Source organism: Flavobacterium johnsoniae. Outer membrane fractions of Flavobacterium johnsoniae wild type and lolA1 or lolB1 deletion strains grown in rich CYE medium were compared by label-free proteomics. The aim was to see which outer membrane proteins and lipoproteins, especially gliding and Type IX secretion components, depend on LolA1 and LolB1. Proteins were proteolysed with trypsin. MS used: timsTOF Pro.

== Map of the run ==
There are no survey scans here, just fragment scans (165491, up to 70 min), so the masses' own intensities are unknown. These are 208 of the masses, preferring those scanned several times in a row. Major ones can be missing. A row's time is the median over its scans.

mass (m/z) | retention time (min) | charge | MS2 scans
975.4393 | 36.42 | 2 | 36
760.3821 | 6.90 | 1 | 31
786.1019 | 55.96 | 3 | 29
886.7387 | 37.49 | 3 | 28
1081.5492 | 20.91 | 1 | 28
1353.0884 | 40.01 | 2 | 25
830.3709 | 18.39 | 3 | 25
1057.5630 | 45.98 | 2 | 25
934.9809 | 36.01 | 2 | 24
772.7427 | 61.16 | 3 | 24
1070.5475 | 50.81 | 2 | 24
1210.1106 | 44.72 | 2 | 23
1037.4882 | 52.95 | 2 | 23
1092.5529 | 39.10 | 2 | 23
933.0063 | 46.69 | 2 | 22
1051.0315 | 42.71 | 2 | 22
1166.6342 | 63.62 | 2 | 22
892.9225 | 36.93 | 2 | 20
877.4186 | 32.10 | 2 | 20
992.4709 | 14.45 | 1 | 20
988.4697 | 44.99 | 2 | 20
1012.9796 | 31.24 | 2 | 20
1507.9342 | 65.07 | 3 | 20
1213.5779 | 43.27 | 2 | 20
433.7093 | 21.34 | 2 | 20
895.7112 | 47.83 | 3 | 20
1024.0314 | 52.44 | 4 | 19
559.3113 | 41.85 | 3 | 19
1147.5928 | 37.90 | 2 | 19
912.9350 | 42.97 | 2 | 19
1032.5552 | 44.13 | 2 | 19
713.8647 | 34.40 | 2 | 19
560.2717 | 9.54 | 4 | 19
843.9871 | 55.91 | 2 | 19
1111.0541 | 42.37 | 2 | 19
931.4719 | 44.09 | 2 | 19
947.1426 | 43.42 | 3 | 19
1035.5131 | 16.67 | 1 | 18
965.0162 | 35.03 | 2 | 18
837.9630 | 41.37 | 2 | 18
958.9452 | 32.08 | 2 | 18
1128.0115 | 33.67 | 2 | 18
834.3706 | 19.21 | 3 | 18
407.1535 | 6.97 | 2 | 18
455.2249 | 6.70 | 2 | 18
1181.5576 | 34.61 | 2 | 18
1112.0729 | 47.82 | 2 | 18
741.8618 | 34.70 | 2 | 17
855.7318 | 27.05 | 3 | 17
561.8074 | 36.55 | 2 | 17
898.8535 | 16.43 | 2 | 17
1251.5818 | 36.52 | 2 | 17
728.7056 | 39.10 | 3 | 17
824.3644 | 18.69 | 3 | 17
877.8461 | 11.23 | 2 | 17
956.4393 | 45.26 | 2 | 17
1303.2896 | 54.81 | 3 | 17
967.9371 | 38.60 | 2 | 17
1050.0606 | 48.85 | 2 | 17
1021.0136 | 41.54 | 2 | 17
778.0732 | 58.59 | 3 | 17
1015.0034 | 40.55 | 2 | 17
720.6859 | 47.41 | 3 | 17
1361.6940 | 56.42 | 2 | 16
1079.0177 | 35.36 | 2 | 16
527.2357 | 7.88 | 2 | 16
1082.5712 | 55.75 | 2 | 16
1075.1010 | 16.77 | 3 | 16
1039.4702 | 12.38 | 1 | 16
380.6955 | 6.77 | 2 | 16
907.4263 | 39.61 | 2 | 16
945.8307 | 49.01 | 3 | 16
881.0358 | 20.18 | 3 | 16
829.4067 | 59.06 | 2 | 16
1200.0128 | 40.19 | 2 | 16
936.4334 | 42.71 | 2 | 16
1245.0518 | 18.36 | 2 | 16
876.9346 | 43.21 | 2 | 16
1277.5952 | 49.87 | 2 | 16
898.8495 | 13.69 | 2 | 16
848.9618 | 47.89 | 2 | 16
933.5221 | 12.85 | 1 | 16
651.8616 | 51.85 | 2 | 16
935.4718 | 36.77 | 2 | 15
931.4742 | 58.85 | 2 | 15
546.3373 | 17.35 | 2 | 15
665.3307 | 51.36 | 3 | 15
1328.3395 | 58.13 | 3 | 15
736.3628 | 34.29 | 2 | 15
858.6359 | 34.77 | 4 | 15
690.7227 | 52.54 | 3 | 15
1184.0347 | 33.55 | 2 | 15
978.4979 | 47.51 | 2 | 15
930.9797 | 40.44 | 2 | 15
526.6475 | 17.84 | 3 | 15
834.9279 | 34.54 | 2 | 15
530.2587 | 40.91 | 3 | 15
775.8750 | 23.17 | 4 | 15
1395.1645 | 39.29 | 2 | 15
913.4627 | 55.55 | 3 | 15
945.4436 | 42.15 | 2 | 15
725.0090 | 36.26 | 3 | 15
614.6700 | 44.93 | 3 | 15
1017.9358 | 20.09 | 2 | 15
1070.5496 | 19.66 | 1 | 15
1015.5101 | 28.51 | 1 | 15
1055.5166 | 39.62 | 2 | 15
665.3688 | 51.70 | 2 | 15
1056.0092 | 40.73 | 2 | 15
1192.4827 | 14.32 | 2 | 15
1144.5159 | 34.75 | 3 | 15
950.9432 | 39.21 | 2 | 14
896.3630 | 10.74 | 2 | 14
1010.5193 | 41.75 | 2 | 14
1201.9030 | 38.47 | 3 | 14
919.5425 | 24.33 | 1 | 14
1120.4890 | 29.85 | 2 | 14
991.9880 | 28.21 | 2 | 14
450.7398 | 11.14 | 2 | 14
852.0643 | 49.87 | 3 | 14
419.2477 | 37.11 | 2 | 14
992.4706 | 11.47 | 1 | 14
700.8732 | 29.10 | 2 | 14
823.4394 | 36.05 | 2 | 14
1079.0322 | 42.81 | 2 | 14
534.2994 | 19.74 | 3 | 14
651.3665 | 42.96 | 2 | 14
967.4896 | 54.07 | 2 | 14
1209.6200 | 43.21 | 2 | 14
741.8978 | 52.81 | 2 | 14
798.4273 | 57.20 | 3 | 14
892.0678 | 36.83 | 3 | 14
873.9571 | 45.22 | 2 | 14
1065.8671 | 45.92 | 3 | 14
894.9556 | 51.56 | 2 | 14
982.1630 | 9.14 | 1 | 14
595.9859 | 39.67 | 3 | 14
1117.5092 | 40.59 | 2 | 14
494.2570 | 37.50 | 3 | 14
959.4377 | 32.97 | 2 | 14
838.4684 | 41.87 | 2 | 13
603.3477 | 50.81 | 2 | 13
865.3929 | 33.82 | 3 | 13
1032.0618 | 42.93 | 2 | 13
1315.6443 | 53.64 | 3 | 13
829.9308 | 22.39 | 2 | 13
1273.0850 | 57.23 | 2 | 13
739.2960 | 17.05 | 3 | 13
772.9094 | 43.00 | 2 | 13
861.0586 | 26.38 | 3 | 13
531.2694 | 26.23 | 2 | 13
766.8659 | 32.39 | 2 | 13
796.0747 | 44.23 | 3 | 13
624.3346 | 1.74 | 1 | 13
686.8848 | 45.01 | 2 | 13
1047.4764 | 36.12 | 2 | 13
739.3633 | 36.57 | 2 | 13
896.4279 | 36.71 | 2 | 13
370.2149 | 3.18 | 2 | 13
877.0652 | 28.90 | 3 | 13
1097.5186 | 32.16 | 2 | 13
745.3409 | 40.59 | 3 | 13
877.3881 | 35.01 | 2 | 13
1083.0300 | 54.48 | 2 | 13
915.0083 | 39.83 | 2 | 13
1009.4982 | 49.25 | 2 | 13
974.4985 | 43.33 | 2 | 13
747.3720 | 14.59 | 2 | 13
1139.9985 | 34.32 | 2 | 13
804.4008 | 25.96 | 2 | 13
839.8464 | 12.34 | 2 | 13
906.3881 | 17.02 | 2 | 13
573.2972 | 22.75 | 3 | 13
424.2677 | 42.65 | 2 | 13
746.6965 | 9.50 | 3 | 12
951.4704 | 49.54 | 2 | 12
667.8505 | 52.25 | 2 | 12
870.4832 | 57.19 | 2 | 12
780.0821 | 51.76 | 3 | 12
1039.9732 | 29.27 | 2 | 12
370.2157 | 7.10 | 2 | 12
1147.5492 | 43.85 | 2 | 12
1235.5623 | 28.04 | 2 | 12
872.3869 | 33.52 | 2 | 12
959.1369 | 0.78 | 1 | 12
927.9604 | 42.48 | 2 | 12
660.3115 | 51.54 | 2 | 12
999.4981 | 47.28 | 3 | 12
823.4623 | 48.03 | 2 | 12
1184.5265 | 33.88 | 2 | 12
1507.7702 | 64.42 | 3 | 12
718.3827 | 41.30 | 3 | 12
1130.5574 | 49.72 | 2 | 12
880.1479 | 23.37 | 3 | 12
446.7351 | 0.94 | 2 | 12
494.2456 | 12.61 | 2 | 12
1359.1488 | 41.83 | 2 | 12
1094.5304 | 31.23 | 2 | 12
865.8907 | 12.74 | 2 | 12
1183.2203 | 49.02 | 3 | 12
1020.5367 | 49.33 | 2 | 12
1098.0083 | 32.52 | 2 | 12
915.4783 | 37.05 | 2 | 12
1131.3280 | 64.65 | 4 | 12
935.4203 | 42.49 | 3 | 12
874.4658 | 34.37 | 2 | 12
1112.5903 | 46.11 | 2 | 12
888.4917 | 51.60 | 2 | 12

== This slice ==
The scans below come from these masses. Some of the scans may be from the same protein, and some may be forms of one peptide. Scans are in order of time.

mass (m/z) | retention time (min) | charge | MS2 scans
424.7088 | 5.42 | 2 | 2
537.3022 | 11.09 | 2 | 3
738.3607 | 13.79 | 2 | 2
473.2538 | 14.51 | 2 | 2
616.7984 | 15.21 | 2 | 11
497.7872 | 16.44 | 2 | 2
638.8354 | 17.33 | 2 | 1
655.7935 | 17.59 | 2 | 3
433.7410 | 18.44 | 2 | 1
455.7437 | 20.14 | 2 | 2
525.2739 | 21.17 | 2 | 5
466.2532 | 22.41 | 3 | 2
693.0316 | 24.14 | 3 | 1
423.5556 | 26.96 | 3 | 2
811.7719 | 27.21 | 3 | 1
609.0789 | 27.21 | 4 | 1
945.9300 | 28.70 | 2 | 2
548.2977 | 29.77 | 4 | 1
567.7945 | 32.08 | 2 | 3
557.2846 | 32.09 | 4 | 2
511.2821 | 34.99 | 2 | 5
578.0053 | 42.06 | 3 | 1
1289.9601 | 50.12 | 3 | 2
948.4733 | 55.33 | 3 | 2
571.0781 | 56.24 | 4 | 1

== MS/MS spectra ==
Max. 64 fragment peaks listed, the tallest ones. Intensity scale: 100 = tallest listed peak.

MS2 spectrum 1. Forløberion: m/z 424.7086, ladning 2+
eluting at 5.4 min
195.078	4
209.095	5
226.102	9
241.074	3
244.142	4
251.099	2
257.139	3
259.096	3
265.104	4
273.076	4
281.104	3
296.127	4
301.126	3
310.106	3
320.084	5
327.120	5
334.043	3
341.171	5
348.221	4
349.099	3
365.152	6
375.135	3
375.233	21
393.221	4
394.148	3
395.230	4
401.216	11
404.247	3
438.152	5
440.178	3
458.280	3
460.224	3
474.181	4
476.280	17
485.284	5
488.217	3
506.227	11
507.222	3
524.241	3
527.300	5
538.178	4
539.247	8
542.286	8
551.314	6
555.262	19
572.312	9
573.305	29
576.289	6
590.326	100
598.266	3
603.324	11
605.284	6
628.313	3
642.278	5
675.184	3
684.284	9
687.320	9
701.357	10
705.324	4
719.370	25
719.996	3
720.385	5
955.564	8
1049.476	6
Assignments: 244.142 y2-H2O | 259.096 b2 | 375.233 y3 | 458.280 y4-H2O | 474.181 b4 | 476.280 y4 | 572.312 y5-H2O | 573.305 y5-NH3 | 590.326 y5 | 701.357 y6-H2O | 719.370 y6
Ranking:
1. EENTISR	fairly confident, 95%

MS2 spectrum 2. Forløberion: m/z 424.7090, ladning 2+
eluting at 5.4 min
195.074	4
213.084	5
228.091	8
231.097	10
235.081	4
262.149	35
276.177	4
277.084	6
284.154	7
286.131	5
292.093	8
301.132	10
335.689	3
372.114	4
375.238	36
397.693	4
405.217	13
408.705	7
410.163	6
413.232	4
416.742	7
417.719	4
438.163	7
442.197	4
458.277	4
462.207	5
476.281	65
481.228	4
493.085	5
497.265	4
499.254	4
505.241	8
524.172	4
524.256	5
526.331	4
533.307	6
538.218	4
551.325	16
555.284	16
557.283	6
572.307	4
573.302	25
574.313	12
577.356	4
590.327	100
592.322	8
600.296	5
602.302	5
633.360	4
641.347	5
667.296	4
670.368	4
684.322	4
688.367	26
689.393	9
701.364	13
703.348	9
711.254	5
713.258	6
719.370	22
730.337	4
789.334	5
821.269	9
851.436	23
The same precursor as scan 1 and at about the same time. Recurring here: scan 1's y3, y4, y5 and y6.
Assignments: 231.097 a2 | 262.149 y2 | 375.238 y3 | 458.277 y4-H2O | 476.281 y4 | 572.307 y5-H2O | 573.302 y5-NH3 | 590.327 y5 | 701.364 y6-H2O | 719.370 y6
Ranking:
1. EENTISR	confident, 99%

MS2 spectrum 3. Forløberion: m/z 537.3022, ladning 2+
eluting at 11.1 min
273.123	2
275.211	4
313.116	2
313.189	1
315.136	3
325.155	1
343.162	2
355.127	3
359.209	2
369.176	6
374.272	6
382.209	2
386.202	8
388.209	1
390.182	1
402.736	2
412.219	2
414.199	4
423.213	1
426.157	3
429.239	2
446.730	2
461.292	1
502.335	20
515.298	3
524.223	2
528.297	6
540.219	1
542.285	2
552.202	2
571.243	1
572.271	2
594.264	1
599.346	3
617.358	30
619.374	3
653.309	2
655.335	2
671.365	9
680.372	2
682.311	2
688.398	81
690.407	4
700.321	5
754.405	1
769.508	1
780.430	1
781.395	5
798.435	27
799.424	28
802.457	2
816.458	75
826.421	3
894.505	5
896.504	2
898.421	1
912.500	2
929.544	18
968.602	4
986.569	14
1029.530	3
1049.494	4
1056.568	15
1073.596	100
Assignments: 275.211 y2 | 313.189 internal-LQA | 343.162 internal-DGAV | 369.176 b4-NH3 | 374.272 y3 | 386.202 b4 | 502.335 y5 | 528.297 precursor-H2O^2 | 572.271 b6 | 599.346 y6-H2O | 617.358 y6 | 671.365 y7-NH3 | 682.311 b8-H2O | 688.398 y7 | 700.321 b8 | 781.395 b9-H2O | 798.435 y8-H2O | 799.424 y8-NH3 | 816.458 y8 | 912.500 y9-NH3 | 929.544 y9 | 986.569 y10 | 1073.596 precursor
Ranking:
1. SGLQADGAVKK	confident, 99%

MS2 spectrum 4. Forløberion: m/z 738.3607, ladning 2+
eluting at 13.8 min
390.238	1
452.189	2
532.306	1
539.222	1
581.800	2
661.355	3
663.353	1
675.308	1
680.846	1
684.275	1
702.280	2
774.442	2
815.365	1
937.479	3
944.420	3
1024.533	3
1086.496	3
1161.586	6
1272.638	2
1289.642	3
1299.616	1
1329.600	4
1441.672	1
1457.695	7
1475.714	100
Assignments: 390.238 y3 | 452.189 b4 | 532.306 y5 | 539.222 b5 | 661.355 y6 | 680.846 y12^2 | 684.275 b6-H2O | 702.280 b6 | 774.442 y7 | 815.365 b7 | 944.420 b8 | 1024.533 y9 | 1086.496 b10 | 1161.586 y10 | 1272.638 y11-NH3 | 1289.642 y11 | 1329.600 b12 | 1475.714 precursor
Ranking:
1. DAQHSYIEAAKDK	confident, 99%

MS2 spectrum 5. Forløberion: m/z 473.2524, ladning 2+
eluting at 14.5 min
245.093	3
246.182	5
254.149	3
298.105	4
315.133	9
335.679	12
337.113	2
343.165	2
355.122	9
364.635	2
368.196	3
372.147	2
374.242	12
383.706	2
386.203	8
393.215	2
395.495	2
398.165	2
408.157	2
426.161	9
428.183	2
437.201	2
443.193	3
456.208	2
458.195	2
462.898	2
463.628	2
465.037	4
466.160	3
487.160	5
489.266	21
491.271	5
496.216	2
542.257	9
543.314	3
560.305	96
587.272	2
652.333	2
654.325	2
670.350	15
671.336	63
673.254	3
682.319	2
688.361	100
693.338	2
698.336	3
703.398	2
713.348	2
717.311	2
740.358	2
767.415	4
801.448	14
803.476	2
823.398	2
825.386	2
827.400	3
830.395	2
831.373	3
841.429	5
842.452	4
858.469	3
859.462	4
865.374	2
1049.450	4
Relative to scan 3, the neutral mass is about 128.10 Da lighter. Recurring here: scan 3's b4. Shifted by that mass: scan 3's y5 to 374.242 (y4 here), y6 to 489.266 (y5 here), y7 to 560.305 (y6 here), y8 to 688.361 (y7 here), y9 to 801.448 (y8 here).
Assignments: 246.182 y2 | 315.133 internal-QAD | 335.679 y7-H2O^2 | 368.196 b4-H2O | 374.242 y4 | 386.203 b4 | 489.266 y5 | 560.305 y6 | 670.350 y7-H2O | 671.336 y7-NH3 | 682.319 b8-H2O | 688.361 y7 | 801.448 y8 | 858.469 y9
Ranking:
1. SGLQADGAVK	confident, 99%

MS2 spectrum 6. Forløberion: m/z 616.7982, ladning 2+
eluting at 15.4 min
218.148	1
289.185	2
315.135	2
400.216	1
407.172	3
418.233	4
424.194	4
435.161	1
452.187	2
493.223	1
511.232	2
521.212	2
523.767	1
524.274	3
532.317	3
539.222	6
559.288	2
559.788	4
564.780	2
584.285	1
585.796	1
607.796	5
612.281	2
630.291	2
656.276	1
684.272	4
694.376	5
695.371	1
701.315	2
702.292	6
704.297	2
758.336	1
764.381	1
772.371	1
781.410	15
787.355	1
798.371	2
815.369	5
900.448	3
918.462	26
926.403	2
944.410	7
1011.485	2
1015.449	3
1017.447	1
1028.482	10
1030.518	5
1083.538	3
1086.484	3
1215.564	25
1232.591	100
Against scan 4, the neutral mass is about 243.12 Da lighter. Shared peaks include that scan's b4, b5, b6, b7, b8 and b10. Moved by the same mass, divided by the ion's charge: that scan's y5 to 289.185 (y3 here), y6 to 418.233 (y4 here), y9 to 781.410 (y7 here), y10 to 918.462 (y8 here), y12^2 to 559.288 (y10^2 here).
Assignments: 218.148 y2 | 289.185 y3 | 315.135 b3 | 400.216 y4-H2O | 418.233 y4 | 424.194 a4 | 435.161 b4-NH3 | 452.187 b4 | 521.212 b5-H2O | 523.767 y9^2 | 539.222 b5 | 559.288 y10^2 | 607.796 precursor-H2O^2 | 684.272 b6-H2O | 694.376 y6 | 702.292 b6 | 764.381 y7-NH3 | 781.410 y7 | 815.369 b7 | 900.448 y8-H2O | 918.462 y8 | 926.403 b8-H2O | 944.410 b8 | 1015.449 b9 | 1086.484 b10 | 1232.591 precursor
Ranking:
1. DAQHSYIEAAK	confident, 99%

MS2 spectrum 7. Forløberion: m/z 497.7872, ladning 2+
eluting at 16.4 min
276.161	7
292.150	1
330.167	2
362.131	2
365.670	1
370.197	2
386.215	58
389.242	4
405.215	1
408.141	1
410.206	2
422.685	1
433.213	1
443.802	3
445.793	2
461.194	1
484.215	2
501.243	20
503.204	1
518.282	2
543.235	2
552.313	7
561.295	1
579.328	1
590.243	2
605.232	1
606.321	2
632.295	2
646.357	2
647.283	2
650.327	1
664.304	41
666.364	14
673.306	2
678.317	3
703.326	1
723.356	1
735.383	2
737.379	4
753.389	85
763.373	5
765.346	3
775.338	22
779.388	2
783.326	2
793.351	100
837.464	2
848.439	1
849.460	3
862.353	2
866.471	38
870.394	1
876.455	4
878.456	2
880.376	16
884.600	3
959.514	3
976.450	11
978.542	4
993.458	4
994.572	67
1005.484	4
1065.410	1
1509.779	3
Assignments: 552.313 y4 | 606.321 b5 | 666.364 y5 | 735.383 y6-H2O | 753.389 y6 | 866.471 y7 | 994.572 precursor
Ranking:
1. KISNYITR	confident, 99%
Probable second peptide in the scan: SIEYDPNR/2 at m/z 497.23, with 330.167 b3 | 386.215 y3 | 501.243 y4 | 664.304 y5 | 793.351 y6

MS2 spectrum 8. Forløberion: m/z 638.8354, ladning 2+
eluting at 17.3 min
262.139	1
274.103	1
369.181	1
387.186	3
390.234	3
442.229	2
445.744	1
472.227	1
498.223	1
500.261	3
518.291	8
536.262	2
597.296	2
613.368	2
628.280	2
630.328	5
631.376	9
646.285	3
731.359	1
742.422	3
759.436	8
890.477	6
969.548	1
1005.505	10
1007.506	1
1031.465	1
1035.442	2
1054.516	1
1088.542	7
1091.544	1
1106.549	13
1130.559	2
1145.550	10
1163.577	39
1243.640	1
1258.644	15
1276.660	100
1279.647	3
Assignments: 262.139 y2 | 274.103 internal-GTD | 369.181 b4-H2O | 387.186 b4 | 390.234 y3 | 445.744 y7^2 | 518.291 y4 | 613.368 y5-H2O | 628.280 b6-H2O | 631.376 y5 | 646.285 b6 | 759.436 y6 | 890.477 y7 | 1005.505 y8 | 1088.542 y9-H2O | 1106.549 y9 | 1130.559 b10 | 1145.550 y10-H2O | 1163.577 y10 | 1276.660 precursor
Ranking:
1. LGTDMQIQKDK	confident, 99%

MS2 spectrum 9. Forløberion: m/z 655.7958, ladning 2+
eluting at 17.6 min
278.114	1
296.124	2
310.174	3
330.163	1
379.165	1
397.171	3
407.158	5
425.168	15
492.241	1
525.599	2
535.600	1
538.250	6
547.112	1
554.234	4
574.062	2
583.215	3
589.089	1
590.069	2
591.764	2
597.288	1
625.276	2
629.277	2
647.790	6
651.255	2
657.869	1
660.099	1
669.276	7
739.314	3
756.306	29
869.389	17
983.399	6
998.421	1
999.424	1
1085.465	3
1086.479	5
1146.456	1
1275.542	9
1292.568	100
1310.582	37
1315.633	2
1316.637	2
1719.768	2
Assignments: 296.124 b3-NH3 | 310.174 y2 | 425.168 b4-NH3 | 538.250 b5-NH3 | 591.764 y10^2 | 625.276 b6-NH3 | 629.277 internal-PSELSD | 651.255 y5-H2O | 669.276 y5 | 756.306 y6 | 869.389 y7 | 983.399 b9-H2O | 998.421 y8 | 999.424 y8 13C | 1085.465 y9 | 1146.456 b10-H2O | 1310.582 precursor
Ranking:
1. QPSELSDEDYK	confident, 99%

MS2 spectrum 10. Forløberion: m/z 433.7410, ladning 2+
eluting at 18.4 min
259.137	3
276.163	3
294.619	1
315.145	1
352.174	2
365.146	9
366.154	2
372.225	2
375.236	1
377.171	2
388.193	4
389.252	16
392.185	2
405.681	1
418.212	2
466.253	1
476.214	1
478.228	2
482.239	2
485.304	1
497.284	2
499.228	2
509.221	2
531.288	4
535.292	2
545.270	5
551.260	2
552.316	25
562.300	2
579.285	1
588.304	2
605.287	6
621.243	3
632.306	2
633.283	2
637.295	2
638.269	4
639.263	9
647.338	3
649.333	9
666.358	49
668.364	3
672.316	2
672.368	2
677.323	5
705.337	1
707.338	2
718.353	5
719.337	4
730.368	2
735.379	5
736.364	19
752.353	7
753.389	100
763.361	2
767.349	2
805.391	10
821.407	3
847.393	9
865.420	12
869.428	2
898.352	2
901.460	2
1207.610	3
Against scan 7, the neutral mass is about 128.09 Da lighter. Recurring here: scan 7's y4, y5 and y6. Shifted by that mass: that scan's b5 to 478.228 (b4 here).
Assignments: 259.137 y2-NH3 | 276.163 y2 | 365.146 internal-SNY | 372.225 y3-NH3 | 389.252 y3 | 478.228 b4 | 535.292 y4-NH3 | 552.316 y4 | 649.333 y5-NH3 | 666.358 y5 | 735.379 y6-H2O | 736.364 y6-NH3 | 753.389 y6
Ranking:
1. ISNYITR	confident, 99%

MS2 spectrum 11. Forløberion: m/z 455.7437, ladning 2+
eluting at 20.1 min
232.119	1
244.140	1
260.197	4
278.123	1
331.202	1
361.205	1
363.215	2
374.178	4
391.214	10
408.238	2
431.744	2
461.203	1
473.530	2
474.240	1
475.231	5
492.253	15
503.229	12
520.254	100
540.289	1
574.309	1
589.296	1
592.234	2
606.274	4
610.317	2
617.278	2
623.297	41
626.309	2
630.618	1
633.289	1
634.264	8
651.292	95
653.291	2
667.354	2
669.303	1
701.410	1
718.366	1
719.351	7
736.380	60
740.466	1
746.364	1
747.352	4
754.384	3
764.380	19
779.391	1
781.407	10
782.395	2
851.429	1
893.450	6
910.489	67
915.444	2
Assignments: 244.140 b2 | 260.197 y2 | 363.215 a3 | 374.178 b3-NH3 | 391.214 b3 | 503.229 b4-NH3 | 520.254 b4 | 623.297 a5 | 633.289 b5-H2O | 634.264 b5-NH3 | 651.292 b5 | 667.354 y5 | 736.380 y6-H2O | 746.364 b6-H2O | 747.352 b6-NH3 | 754.384 y6 | 764.380 b6 | 910.489 precursor
Ranking:
1. RSFEMIK	confident, 99%

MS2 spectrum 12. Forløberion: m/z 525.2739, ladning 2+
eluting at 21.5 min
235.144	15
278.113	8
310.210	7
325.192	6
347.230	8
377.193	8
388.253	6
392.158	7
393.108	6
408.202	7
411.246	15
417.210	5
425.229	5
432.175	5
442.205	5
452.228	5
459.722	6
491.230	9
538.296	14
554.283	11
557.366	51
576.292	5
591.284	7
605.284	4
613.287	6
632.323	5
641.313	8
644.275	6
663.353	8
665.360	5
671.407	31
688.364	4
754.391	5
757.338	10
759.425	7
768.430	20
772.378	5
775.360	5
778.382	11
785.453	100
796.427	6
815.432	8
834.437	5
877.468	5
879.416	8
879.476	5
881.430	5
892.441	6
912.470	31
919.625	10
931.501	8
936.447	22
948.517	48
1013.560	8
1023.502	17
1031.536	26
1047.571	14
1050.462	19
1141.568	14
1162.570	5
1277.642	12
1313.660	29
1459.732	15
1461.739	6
Compared with scan 8, the neutral mass is about 227.12 Da lighter. Shifted by that mass: that scan's y7 to 663.353 (y5 here), y8 to 778.382 (y6 here), y9 to 879.416 (y7 here), y10 to 936.447 (y8 here).
Assignments: 388.253 y3 | 459.722 y8-H2O^2 | 644.275 b6-H2O | 663.353 y5 | 775.360 b7 | 778.382 y6 | 879.416 y7 | 936.447 y8
Ranking:
1. LGTDM[+15.9949]QIQK	fairly confident, 90%
Probable second peptide in the scan: VYNNPIVTK/2 at m/z 524.30, with 347.230 y3 | 557.366 y5 | 671.407 y6 | 785.453 y7 | 948.517 y8

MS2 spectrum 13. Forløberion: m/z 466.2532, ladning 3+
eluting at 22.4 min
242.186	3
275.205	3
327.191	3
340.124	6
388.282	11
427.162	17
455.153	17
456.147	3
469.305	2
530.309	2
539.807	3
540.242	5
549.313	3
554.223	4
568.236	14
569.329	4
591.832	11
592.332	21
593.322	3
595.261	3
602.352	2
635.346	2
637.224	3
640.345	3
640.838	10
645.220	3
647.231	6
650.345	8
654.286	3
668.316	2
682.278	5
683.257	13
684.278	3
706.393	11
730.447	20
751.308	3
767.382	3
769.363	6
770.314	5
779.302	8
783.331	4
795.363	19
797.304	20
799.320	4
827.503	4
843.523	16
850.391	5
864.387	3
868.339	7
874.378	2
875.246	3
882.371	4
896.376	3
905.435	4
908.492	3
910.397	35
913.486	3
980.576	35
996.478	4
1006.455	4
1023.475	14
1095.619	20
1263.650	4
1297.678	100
Assignments: 275.205 y2 | 340.124 internal-SDH | 455.153 internal-DSDH | 539.807 y9-NH3^2 | 554.223 b5 | 591.832 y10^2 | 640.345 y11-H2O^2 | 640.838 y11-NH3^2 | 730.447 y6 | 843.523 y7 | 896.376 b8 | 980.576 y8 | 1095.619 y9 | 1297.678 y11
Ranking:
1. VDSDHIDNLIKK	confident, 99%

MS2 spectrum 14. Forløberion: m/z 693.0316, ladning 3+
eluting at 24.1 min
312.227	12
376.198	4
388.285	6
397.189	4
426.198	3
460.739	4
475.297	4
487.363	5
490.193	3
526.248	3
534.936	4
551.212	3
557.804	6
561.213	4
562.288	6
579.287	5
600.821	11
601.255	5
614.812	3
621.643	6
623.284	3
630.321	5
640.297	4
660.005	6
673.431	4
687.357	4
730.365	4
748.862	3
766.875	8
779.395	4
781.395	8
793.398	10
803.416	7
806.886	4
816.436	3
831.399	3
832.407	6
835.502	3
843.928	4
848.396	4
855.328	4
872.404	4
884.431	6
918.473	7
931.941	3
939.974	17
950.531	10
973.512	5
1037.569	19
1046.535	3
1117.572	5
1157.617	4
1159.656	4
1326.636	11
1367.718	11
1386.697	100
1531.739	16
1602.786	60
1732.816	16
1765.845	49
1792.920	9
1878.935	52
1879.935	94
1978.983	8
Assignments: 312.227 b3 | 475.297 b4 | 660.005 y18^3 | 687.357 precursor-NH3^3 | 781.395 y7 | 793.398 y15-NH3^2 | 918.473 y8 | 939.974 y17^2 | 1046.535 y9 | 1117.572 y10 | 1531.739 y14 | 1602.786 y15 | 1765.845 y16 | 1878.935 y17 | 1879.935 y17 13C
Ranking:
1. VVLYAGNKDAQHSYIEAAK	leaning, 70%
2. something else	doubtful, 30%

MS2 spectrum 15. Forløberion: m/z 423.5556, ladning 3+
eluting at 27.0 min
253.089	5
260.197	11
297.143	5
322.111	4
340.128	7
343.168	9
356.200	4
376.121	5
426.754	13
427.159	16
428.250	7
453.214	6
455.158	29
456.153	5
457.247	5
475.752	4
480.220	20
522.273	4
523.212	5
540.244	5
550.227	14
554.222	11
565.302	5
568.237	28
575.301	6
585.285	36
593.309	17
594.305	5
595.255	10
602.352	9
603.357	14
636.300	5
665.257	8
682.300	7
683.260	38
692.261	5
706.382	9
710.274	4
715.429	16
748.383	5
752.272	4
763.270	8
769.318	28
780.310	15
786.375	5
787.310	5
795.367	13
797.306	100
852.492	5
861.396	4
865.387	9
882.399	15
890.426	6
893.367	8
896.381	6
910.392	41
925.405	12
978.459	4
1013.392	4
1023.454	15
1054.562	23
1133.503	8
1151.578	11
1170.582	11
Compared with scan 13, this peptide measures about 128.09 Da lighter. Shared peaks include scan 13's b5 and b8. Moved by the same mass: that scan's y6 to 602.352 (y5 here), y7 to 715.429 (y6 here), y8 to 852.492 (y7 here).
Assignments: 260.197 y2 | 426.754 y7^2 | 475.752 y8-NH3^2 | 554.222 b5 | 585.285 y10^2 | 602.352 y5 | 715.429 y6 | 852.492 y7 | 896.381 b8 | 1054.562 y9 | 1151.578 y10-H2O
Ranking:
1. VDSDHIDNLIK	confident, 99%

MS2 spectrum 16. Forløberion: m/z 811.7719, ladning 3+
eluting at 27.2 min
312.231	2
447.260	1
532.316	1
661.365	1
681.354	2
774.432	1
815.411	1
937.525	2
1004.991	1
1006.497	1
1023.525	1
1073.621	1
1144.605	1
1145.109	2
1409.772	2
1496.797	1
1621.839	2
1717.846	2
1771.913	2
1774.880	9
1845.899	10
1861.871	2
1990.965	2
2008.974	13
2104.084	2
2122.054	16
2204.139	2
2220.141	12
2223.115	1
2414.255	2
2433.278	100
Compared with scan 4, this peptide measures about 957.59 Da heavier. Recurring here: that scan's y5 and y7. Moved by the same mass: that scan's b4 to 1409.772 (b13 here), b5 to 1496.797 (b14 here).
Assignments: 312.231 b3 | 447.260 internal-VLYA | 532.316 y5 | 774.432 y7 | 1004.991 y18^2 | 1409.772 b13 | 1496.797 b14 | 1717.846 y15 | 1774.880 y16 | 1845.899 y17 | 1990.965 y18-H2O | 2008.974 y18 | 2104.084 y19-H2O | 2122.054 y19 | 2204.139 y20-NH3 | 2433.278 precursor
Ranking:
1. LVVLYAGNKDAQHSYIEAAKDK	fairly confident, 90%

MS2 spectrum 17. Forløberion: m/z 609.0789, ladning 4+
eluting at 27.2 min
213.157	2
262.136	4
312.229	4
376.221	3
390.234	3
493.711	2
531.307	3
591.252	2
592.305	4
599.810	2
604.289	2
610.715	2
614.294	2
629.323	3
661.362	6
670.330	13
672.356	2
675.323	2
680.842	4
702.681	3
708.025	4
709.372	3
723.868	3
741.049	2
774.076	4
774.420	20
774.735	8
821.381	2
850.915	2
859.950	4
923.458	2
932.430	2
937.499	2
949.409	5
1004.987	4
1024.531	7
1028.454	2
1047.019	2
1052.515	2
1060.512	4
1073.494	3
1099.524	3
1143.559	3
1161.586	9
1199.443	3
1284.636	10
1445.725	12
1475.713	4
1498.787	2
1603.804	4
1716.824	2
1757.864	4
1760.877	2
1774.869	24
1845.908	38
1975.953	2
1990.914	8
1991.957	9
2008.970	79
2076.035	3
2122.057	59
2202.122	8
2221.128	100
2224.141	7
Same neutral mass as scan 16, at another charge and at about the same time. The peaks in common include scan 16's b3, y16, y17, y18, y18^2 and y19.
Assignments: 213.157 b2 | 262.136 y2 | 312.229 b3 | 376.221 internal-VLY | 390.234 y3 | 670.330 y18^3 | 680.842 y12^2 | 708.025 y19^3 | 741.049 y20^3 | 774.076 y21^3 | 850.915 y15-NH3^2 | 923.458 y17^2 | 937.499 y8 | 1004.987 y18^2 | 1024.531 y9 | 1052.515 y19-H2O^2 | 1161.586 y10 | 1475.713 y13 | 1603.804 y14 | 1757.864 y16-NH3 | 1774.869 y16 | 1845.908 y17 | 1991.957 y18-NH3 | 2008.970 y18 | 2122.057 y19 | 2221.128 y20
Ranking:
1. LVVLYAGNKDAQHSYIEAAKDK	confident, 99%

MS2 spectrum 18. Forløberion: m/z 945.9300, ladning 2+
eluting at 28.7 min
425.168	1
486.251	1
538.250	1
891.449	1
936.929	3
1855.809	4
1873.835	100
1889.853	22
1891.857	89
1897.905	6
Assignments: 425.168 b4-NH3 | 538.250 b5-NH3 | 936.929 precursor-H2O^2
Ranking:
1. QPSELSDEDYKNFYR	tentative, 60%
2. something else	tentative, 40%

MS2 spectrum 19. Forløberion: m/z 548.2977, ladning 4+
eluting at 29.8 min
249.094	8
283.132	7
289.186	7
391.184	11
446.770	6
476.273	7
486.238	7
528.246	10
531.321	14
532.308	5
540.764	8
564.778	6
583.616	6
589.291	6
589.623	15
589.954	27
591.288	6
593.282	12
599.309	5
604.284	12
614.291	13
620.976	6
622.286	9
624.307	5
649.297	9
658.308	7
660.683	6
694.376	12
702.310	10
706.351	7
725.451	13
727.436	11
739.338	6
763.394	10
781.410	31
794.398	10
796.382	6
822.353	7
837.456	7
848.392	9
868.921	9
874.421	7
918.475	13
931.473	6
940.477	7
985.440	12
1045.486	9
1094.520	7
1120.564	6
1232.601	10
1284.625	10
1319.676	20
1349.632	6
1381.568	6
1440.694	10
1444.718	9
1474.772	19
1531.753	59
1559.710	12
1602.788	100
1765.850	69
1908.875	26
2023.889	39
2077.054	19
Against scan 17, this peptide measures about 243.12 Da lighter. Moved by the same mass: that scan's y8 to 694.376 (y6 here), y9 to 781.410 (y7 here), y10 to 918.475 (y8 here), y13 to 1232.601 (y11 here), y16 to 1531.753 (y14 here).
Assignments: 289.186 y3 | 531.321 y5 | 589.291 y16^3 | 694.376 y6 | 763.394 y7-H2O | 781.410 y7 | 874.421 y16-H2O^2 | 918.475 y8 | 931.473 y17-NH3^2 | 1232.601 y11 | 1531.753 y14 | 1602.788 y15 | 1765.850 y16 | 2077.054 y19
Ranking:
1. LVVLYAGNKDAQHSYIEAAK	confident, 99%

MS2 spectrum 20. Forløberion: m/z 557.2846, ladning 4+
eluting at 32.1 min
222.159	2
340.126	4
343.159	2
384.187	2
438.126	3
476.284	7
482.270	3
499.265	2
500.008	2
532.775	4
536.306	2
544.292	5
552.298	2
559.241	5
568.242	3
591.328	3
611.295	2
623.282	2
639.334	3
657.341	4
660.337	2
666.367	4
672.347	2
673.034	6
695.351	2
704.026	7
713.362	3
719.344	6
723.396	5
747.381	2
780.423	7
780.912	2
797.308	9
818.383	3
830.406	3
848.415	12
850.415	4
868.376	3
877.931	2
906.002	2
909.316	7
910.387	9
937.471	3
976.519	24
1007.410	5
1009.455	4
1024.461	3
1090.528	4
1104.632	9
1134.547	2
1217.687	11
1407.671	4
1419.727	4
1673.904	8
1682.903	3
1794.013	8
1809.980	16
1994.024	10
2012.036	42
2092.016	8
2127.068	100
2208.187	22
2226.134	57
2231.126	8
Against scan 15, this peptide measures about 957.46 Da heavier. Moved by the same mass: that scan's y2 to 1217.687 (y10 here), y7 to 1809.980 (y15 here), y9 to 2012.036 (y17 here).
Assignments: 340.126 internal-SDH | 343.159 internal-IDN | 476.284 y4 | 482.270 y12^3 | 544.292 y9-NH3^2 | 780.423 y13^2 | 830.406 y7-H2O | 848.415 y7 | 976.519 y8 | 1009.455 b9 | 1217.687 y10 | 1809.980 y15 | 1994.024 y17-H2O | 2012.036 y17 | 2127.068 y18 | 2226.134 precursor
Ranking:
1. VDSDHIDNLIKKEENTISR	fairly confident, 90%

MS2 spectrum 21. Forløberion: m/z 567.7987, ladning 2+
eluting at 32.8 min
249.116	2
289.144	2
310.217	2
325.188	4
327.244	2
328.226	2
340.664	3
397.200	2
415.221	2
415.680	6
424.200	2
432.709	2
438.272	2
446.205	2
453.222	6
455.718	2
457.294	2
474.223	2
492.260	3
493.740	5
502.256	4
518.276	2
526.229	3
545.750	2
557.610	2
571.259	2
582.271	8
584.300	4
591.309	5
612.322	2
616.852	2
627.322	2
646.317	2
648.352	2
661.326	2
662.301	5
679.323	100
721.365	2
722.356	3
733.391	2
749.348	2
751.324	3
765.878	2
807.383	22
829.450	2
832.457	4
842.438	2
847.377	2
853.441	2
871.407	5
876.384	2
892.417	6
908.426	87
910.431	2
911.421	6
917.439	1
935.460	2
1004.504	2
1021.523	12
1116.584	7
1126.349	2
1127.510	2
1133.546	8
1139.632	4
Assignments: 310.217 b3-H2O | 328.226 b3 | 438.272 b4-H2O | 446.205 y7-NH3^2 | 453.222 y3 | 502.256 y8-H2O^2 | 582.271 y4 | 662.301 y5-NH3 | 679.323 y5 | 807.383 y6 | 829.450 b7 | 908.426 y7 | 1004.504 y8-NH3 | 1021.523 y8
Ranking:
1. IITQPEFMR	confident, 99%

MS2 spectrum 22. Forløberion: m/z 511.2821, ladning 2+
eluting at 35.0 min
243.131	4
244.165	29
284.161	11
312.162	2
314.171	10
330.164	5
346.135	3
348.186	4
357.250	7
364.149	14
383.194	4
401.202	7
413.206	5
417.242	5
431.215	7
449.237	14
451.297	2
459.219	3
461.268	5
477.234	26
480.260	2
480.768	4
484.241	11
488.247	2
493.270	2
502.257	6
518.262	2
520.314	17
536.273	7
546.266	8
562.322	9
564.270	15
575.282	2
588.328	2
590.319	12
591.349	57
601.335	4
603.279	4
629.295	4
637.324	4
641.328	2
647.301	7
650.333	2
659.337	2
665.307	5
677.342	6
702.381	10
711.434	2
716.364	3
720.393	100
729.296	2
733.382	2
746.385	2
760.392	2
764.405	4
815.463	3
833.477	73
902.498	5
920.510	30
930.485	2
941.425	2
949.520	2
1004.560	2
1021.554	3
Assignments: 244.165 y2 | 284.161 b3-H2O | 314.171 internal-LEA | 330.164 internal-SLE | 357.250 y3 | 364.149 internal-EAY | 401.202 internal-SLEA | 413.206 b4-H2O | 417.242 y7^2 | 431.215 b4 | 477.234 internal-LEAY | 484.241 b5-H2O | 502.257 b5 | 520.314 y4 | 591.349 y5 | 637.324 a6 | 647.301 b6-H2O | 665.307 b6 | 702.381 y6-H2O | 720.393 y6 | 760.392 b7-H2O | 815.463 y7-H2O | 833.477 y7 | 902.498 y8-H2O | 920.510 y8 | 1021.554 precursor
Ranking:
1. TSLEAYIPK	confident, 99%

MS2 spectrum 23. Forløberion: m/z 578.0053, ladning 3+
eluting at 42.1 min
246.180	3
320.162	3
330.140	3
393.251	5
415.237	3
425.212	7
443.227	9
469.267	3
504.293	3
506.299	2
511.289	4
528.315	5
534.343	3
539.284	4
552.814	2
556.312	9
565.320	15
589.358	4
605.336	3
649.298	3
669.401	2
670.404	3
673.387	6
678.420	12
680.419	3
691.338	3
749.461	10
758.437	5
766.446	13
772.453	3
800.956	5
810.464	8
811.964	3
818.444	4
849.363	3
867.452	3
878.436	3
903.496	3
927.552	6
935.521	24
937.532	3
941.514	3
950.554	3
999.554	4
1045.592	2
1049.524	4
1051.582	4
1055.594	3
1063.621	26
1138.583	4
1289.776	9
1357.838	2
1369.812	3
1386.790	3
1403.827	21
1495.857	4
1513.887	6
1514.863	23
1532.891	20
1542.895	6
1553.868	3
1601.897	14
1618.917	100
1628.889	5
Assignments: 246.180 y2 | 320.162 internal-TAF | 330.140 internal-SQN | 393.251 y3 | 425.212 b4-H2O | 443.227 b4 | 528.315 a5 | 539.284 b5-NH3 | 556.312 b5 | 669.401 b6 | 678.420 y6 | 749.461 y7 | 766.446 y14^2 | 800.956 y15-H2O^2 | 935.521 y9 | 1045.592 y10-H2O | 1063.621 y10 | 1289.776 y12 | 1386.790 y13-NH3 | 1403.827 y13 | 1513.887 y14-H2O | 1514.863 y14-NH3 | 1601.897 y15-NH3 | 1618.917 y15
Ranking:
1. LSQNLLKGEALTAFVK	confident, 99%

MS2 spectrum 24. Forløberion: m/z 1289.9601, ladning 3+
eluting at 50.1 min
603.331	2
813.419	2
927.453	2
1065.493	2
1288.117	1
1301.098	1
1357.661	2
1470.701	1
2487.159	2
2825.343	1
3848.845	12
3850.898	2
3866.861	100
Assignments: 813.419 y7 | 927.453 y8 | 1065.493 b19^2 | 1301.098 b23^2 | 2487.159 b22
Ranking:
1. TETLPKPEDAPEDYVN[+0.9840]ETVEIDNIINNPNPAWTK	doubtful, 25%
2. TETLPKPEDAPEDYVNETVEIDNIINNPNPAWTK isolated at M+1	doubtful, 20%
3. something else	tentative, 55%

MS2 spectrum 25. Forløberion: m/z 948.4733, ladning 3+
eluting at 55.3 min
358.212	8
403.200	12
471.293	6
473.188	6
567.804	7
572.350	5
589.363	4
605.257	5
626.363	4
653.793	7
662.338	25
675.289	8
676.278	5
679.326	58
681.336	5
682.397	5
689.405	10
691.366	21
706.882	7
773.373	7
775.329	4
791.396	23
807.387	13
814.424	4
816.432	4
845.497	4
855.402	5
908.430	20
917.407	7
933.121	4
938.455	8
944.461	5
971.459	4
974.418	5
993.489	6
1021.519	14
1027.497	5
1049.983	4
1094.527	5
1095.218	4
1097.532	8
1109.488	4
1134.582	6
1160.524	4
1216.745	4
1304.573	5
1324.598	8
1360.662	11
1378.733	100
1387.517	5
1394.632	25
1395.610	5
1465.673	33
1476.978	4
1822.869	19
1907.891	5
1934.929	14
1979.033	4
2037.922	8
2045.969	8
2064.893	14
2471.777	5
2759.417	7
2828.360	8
Against scan 21, this peptide measures about 1708.82 Da heavier. Recurring here: scan 21's y5, y6, y7 and y8.
Assignments: 358.212 internal-PFI | 403.200 b4-H2O | 567.804 y9^2 | 572.350 internal-PFIIT | 679.326 y5 | 773.373 b7-H2O | 791.396 b7 | 807.387 y6 | 816.432 y14-NH3^2 | 908.430 y7 | 993.489 b9 | 1021.519 y8 | 1134.582 y9 | 1378.733 y11 | 1394.632 b13 | 1465.673 b14 | 1822.869 b17
Ranking:
1. AYSVQLEAMDSQAAPFIITQPEFMR	fairly confident, 90%

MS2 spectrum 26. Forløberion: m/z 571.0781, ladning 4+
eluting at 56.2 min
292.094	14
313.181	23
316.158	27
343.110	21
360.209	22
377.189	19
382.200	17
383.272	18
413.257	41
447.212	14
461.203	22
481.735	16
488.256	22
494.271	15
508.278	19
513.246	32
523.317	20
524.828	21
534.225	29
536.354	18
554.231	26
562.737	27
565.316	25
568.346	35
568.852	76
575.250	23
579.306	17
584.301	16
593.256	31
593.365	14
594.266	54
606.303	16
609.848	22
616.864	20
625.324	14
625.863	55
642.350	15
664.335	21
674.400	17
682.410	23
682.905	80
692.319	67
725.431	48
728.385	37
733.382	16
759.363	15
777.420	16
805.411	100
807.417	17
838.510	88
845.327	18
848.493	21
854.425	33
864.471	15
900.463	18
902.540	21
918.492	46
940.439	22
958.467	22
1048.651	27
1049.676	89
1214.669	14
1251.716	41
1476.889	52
Assignments: 524.828 y9^2 | 568.346 y10^2 | 575.250 b5-H2O | 593.256 b5 | 616.864 y11-H2O^2 | 625.863 y11^2 | 664.335 a6 | 682.410 y12^2 | 692.319 b6 | 725.431 y6 | 805.411 b7 | 838.510 y7 | 918.492 b8 | 1048.651 y9 | 1476.889 y13
Ranking:
1. DKGYEVLLLDSPIISHLIQK	fairly confident, 90%

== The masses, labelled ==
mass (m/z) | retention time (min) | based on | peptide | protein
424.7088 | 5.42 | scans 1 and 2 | EENTISR | Heat shock protein Hsp90 (A5FND0)
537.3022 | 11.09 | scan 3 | SGLQADGAVKK | Heat shock protein Hsp90 (A5FND0)
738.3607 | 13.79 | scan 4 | DAQHSYIEAAKDK | Heat shock protein Hsp90 (A5FND0)
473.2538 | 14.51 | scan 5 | SGLQADGAVK | Heat shock protein Hsp90 (A5FND0)
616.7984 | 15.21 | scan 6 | DAQHSYIEAAK | Heat shock protein Hsp90 (A5FND0)
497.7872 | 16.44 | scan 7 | KISNYITR | Heat shock protein Hsp90 (A5FND0)
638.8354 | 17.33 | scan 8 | LGTDMQIQKDK | Heat shock protein Hsp90 (A5FND0)
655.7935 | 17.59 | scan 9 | QPSELSDEDYK | Heat shock protein Hsp90 (A5FND0)
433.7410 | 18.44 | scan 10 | ISNYITR | Heat shock protein Hsp90 (A5FND0)
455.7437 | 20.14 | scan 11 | RSFEMIK | Heat shock protein Hsp90 (A5FND0)
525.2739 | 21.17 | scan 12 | LGTDM[+15.9949]QIQK | Heat shock protein Hsp90 (A5FND0)
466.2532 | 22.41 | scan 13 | VDSDHIDNLIKK | Heat shock protein Hsp90 (A5FND0)
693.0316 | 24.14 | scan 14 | VVLYAGNKDAQHSYIEAAK (uncertain) | Heat shock protein Hsp90 (A5FND0), if the peptide is right
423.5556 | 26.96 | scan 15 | VDSDHIDNLIK | Heat shock protein Hsp90 (A5FND0)
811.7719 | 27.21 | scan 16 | LVVLYAGNKDAQHSYIEAAKDK | Heat shock protein Hsp90 (A5FND0)
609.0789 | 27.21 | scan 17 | LVVLYAGNKDAQHSYIEAAKDK | Heat shock protein Hsp90 (A5FND0)
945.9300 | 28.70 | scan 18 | QPSELSDEDYKNFYR (uncertain) | Heat shock protein Hsp90 (A5FND0), if the peptide is right
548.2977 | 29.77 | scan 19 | LVVLYAGNKDAQHSYIEAAK | Heat shock protein Hsp90 (A5FND0)
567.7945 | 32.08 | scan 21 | IITQPEFMR | Heat shock protein Hsp90 (A5FND0)
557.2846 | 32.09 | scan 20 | VDSDHIDNLIKKEENTISR | Heat shock protein Hsp90 (A5FND0)
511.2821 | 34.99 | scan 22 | TSLEAYIPK | Heat shock protein Hsp90 (A5FND0)
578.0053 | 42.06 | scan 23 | LSQNLLKGEALTAFVK | Heat shock protein Hsp90 (A5FND0)
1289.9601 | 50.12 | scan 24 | TETLPKPEDAPEDYVN[+0.9840]ETVEIDNIINNPNPAWTK (only a guess) | Heat shock protein Hsp90 (A5FND0), if the peptide is right
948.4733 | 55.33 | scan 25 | AYSVQLEAMDSQAAPFIITQPEFMR | Heat shock protein Hsp90 (A5FND0)
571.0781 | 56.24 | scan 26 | DKGYEVLLLDSPIISHLIQK | Heat shock protein Hsp90 (A5FND0)

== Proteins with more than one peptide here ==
- Scans 1, 2, 3, 4, 5, 6, 7, 8, 9, 10, 11, 12, 13, 15, 16, 17, 19, 20, 21, 22, 23, 25 and 26: 21 peptides of Heat shock protein Hsp90 (Fjoh_0260, A5FND0). These scans cover residues 241-251, 288-298, 339-356, 432-471, 484-502, 513-546 and 605-627 of its 627 residues. Scans 14, 18 and 24 may belong here too.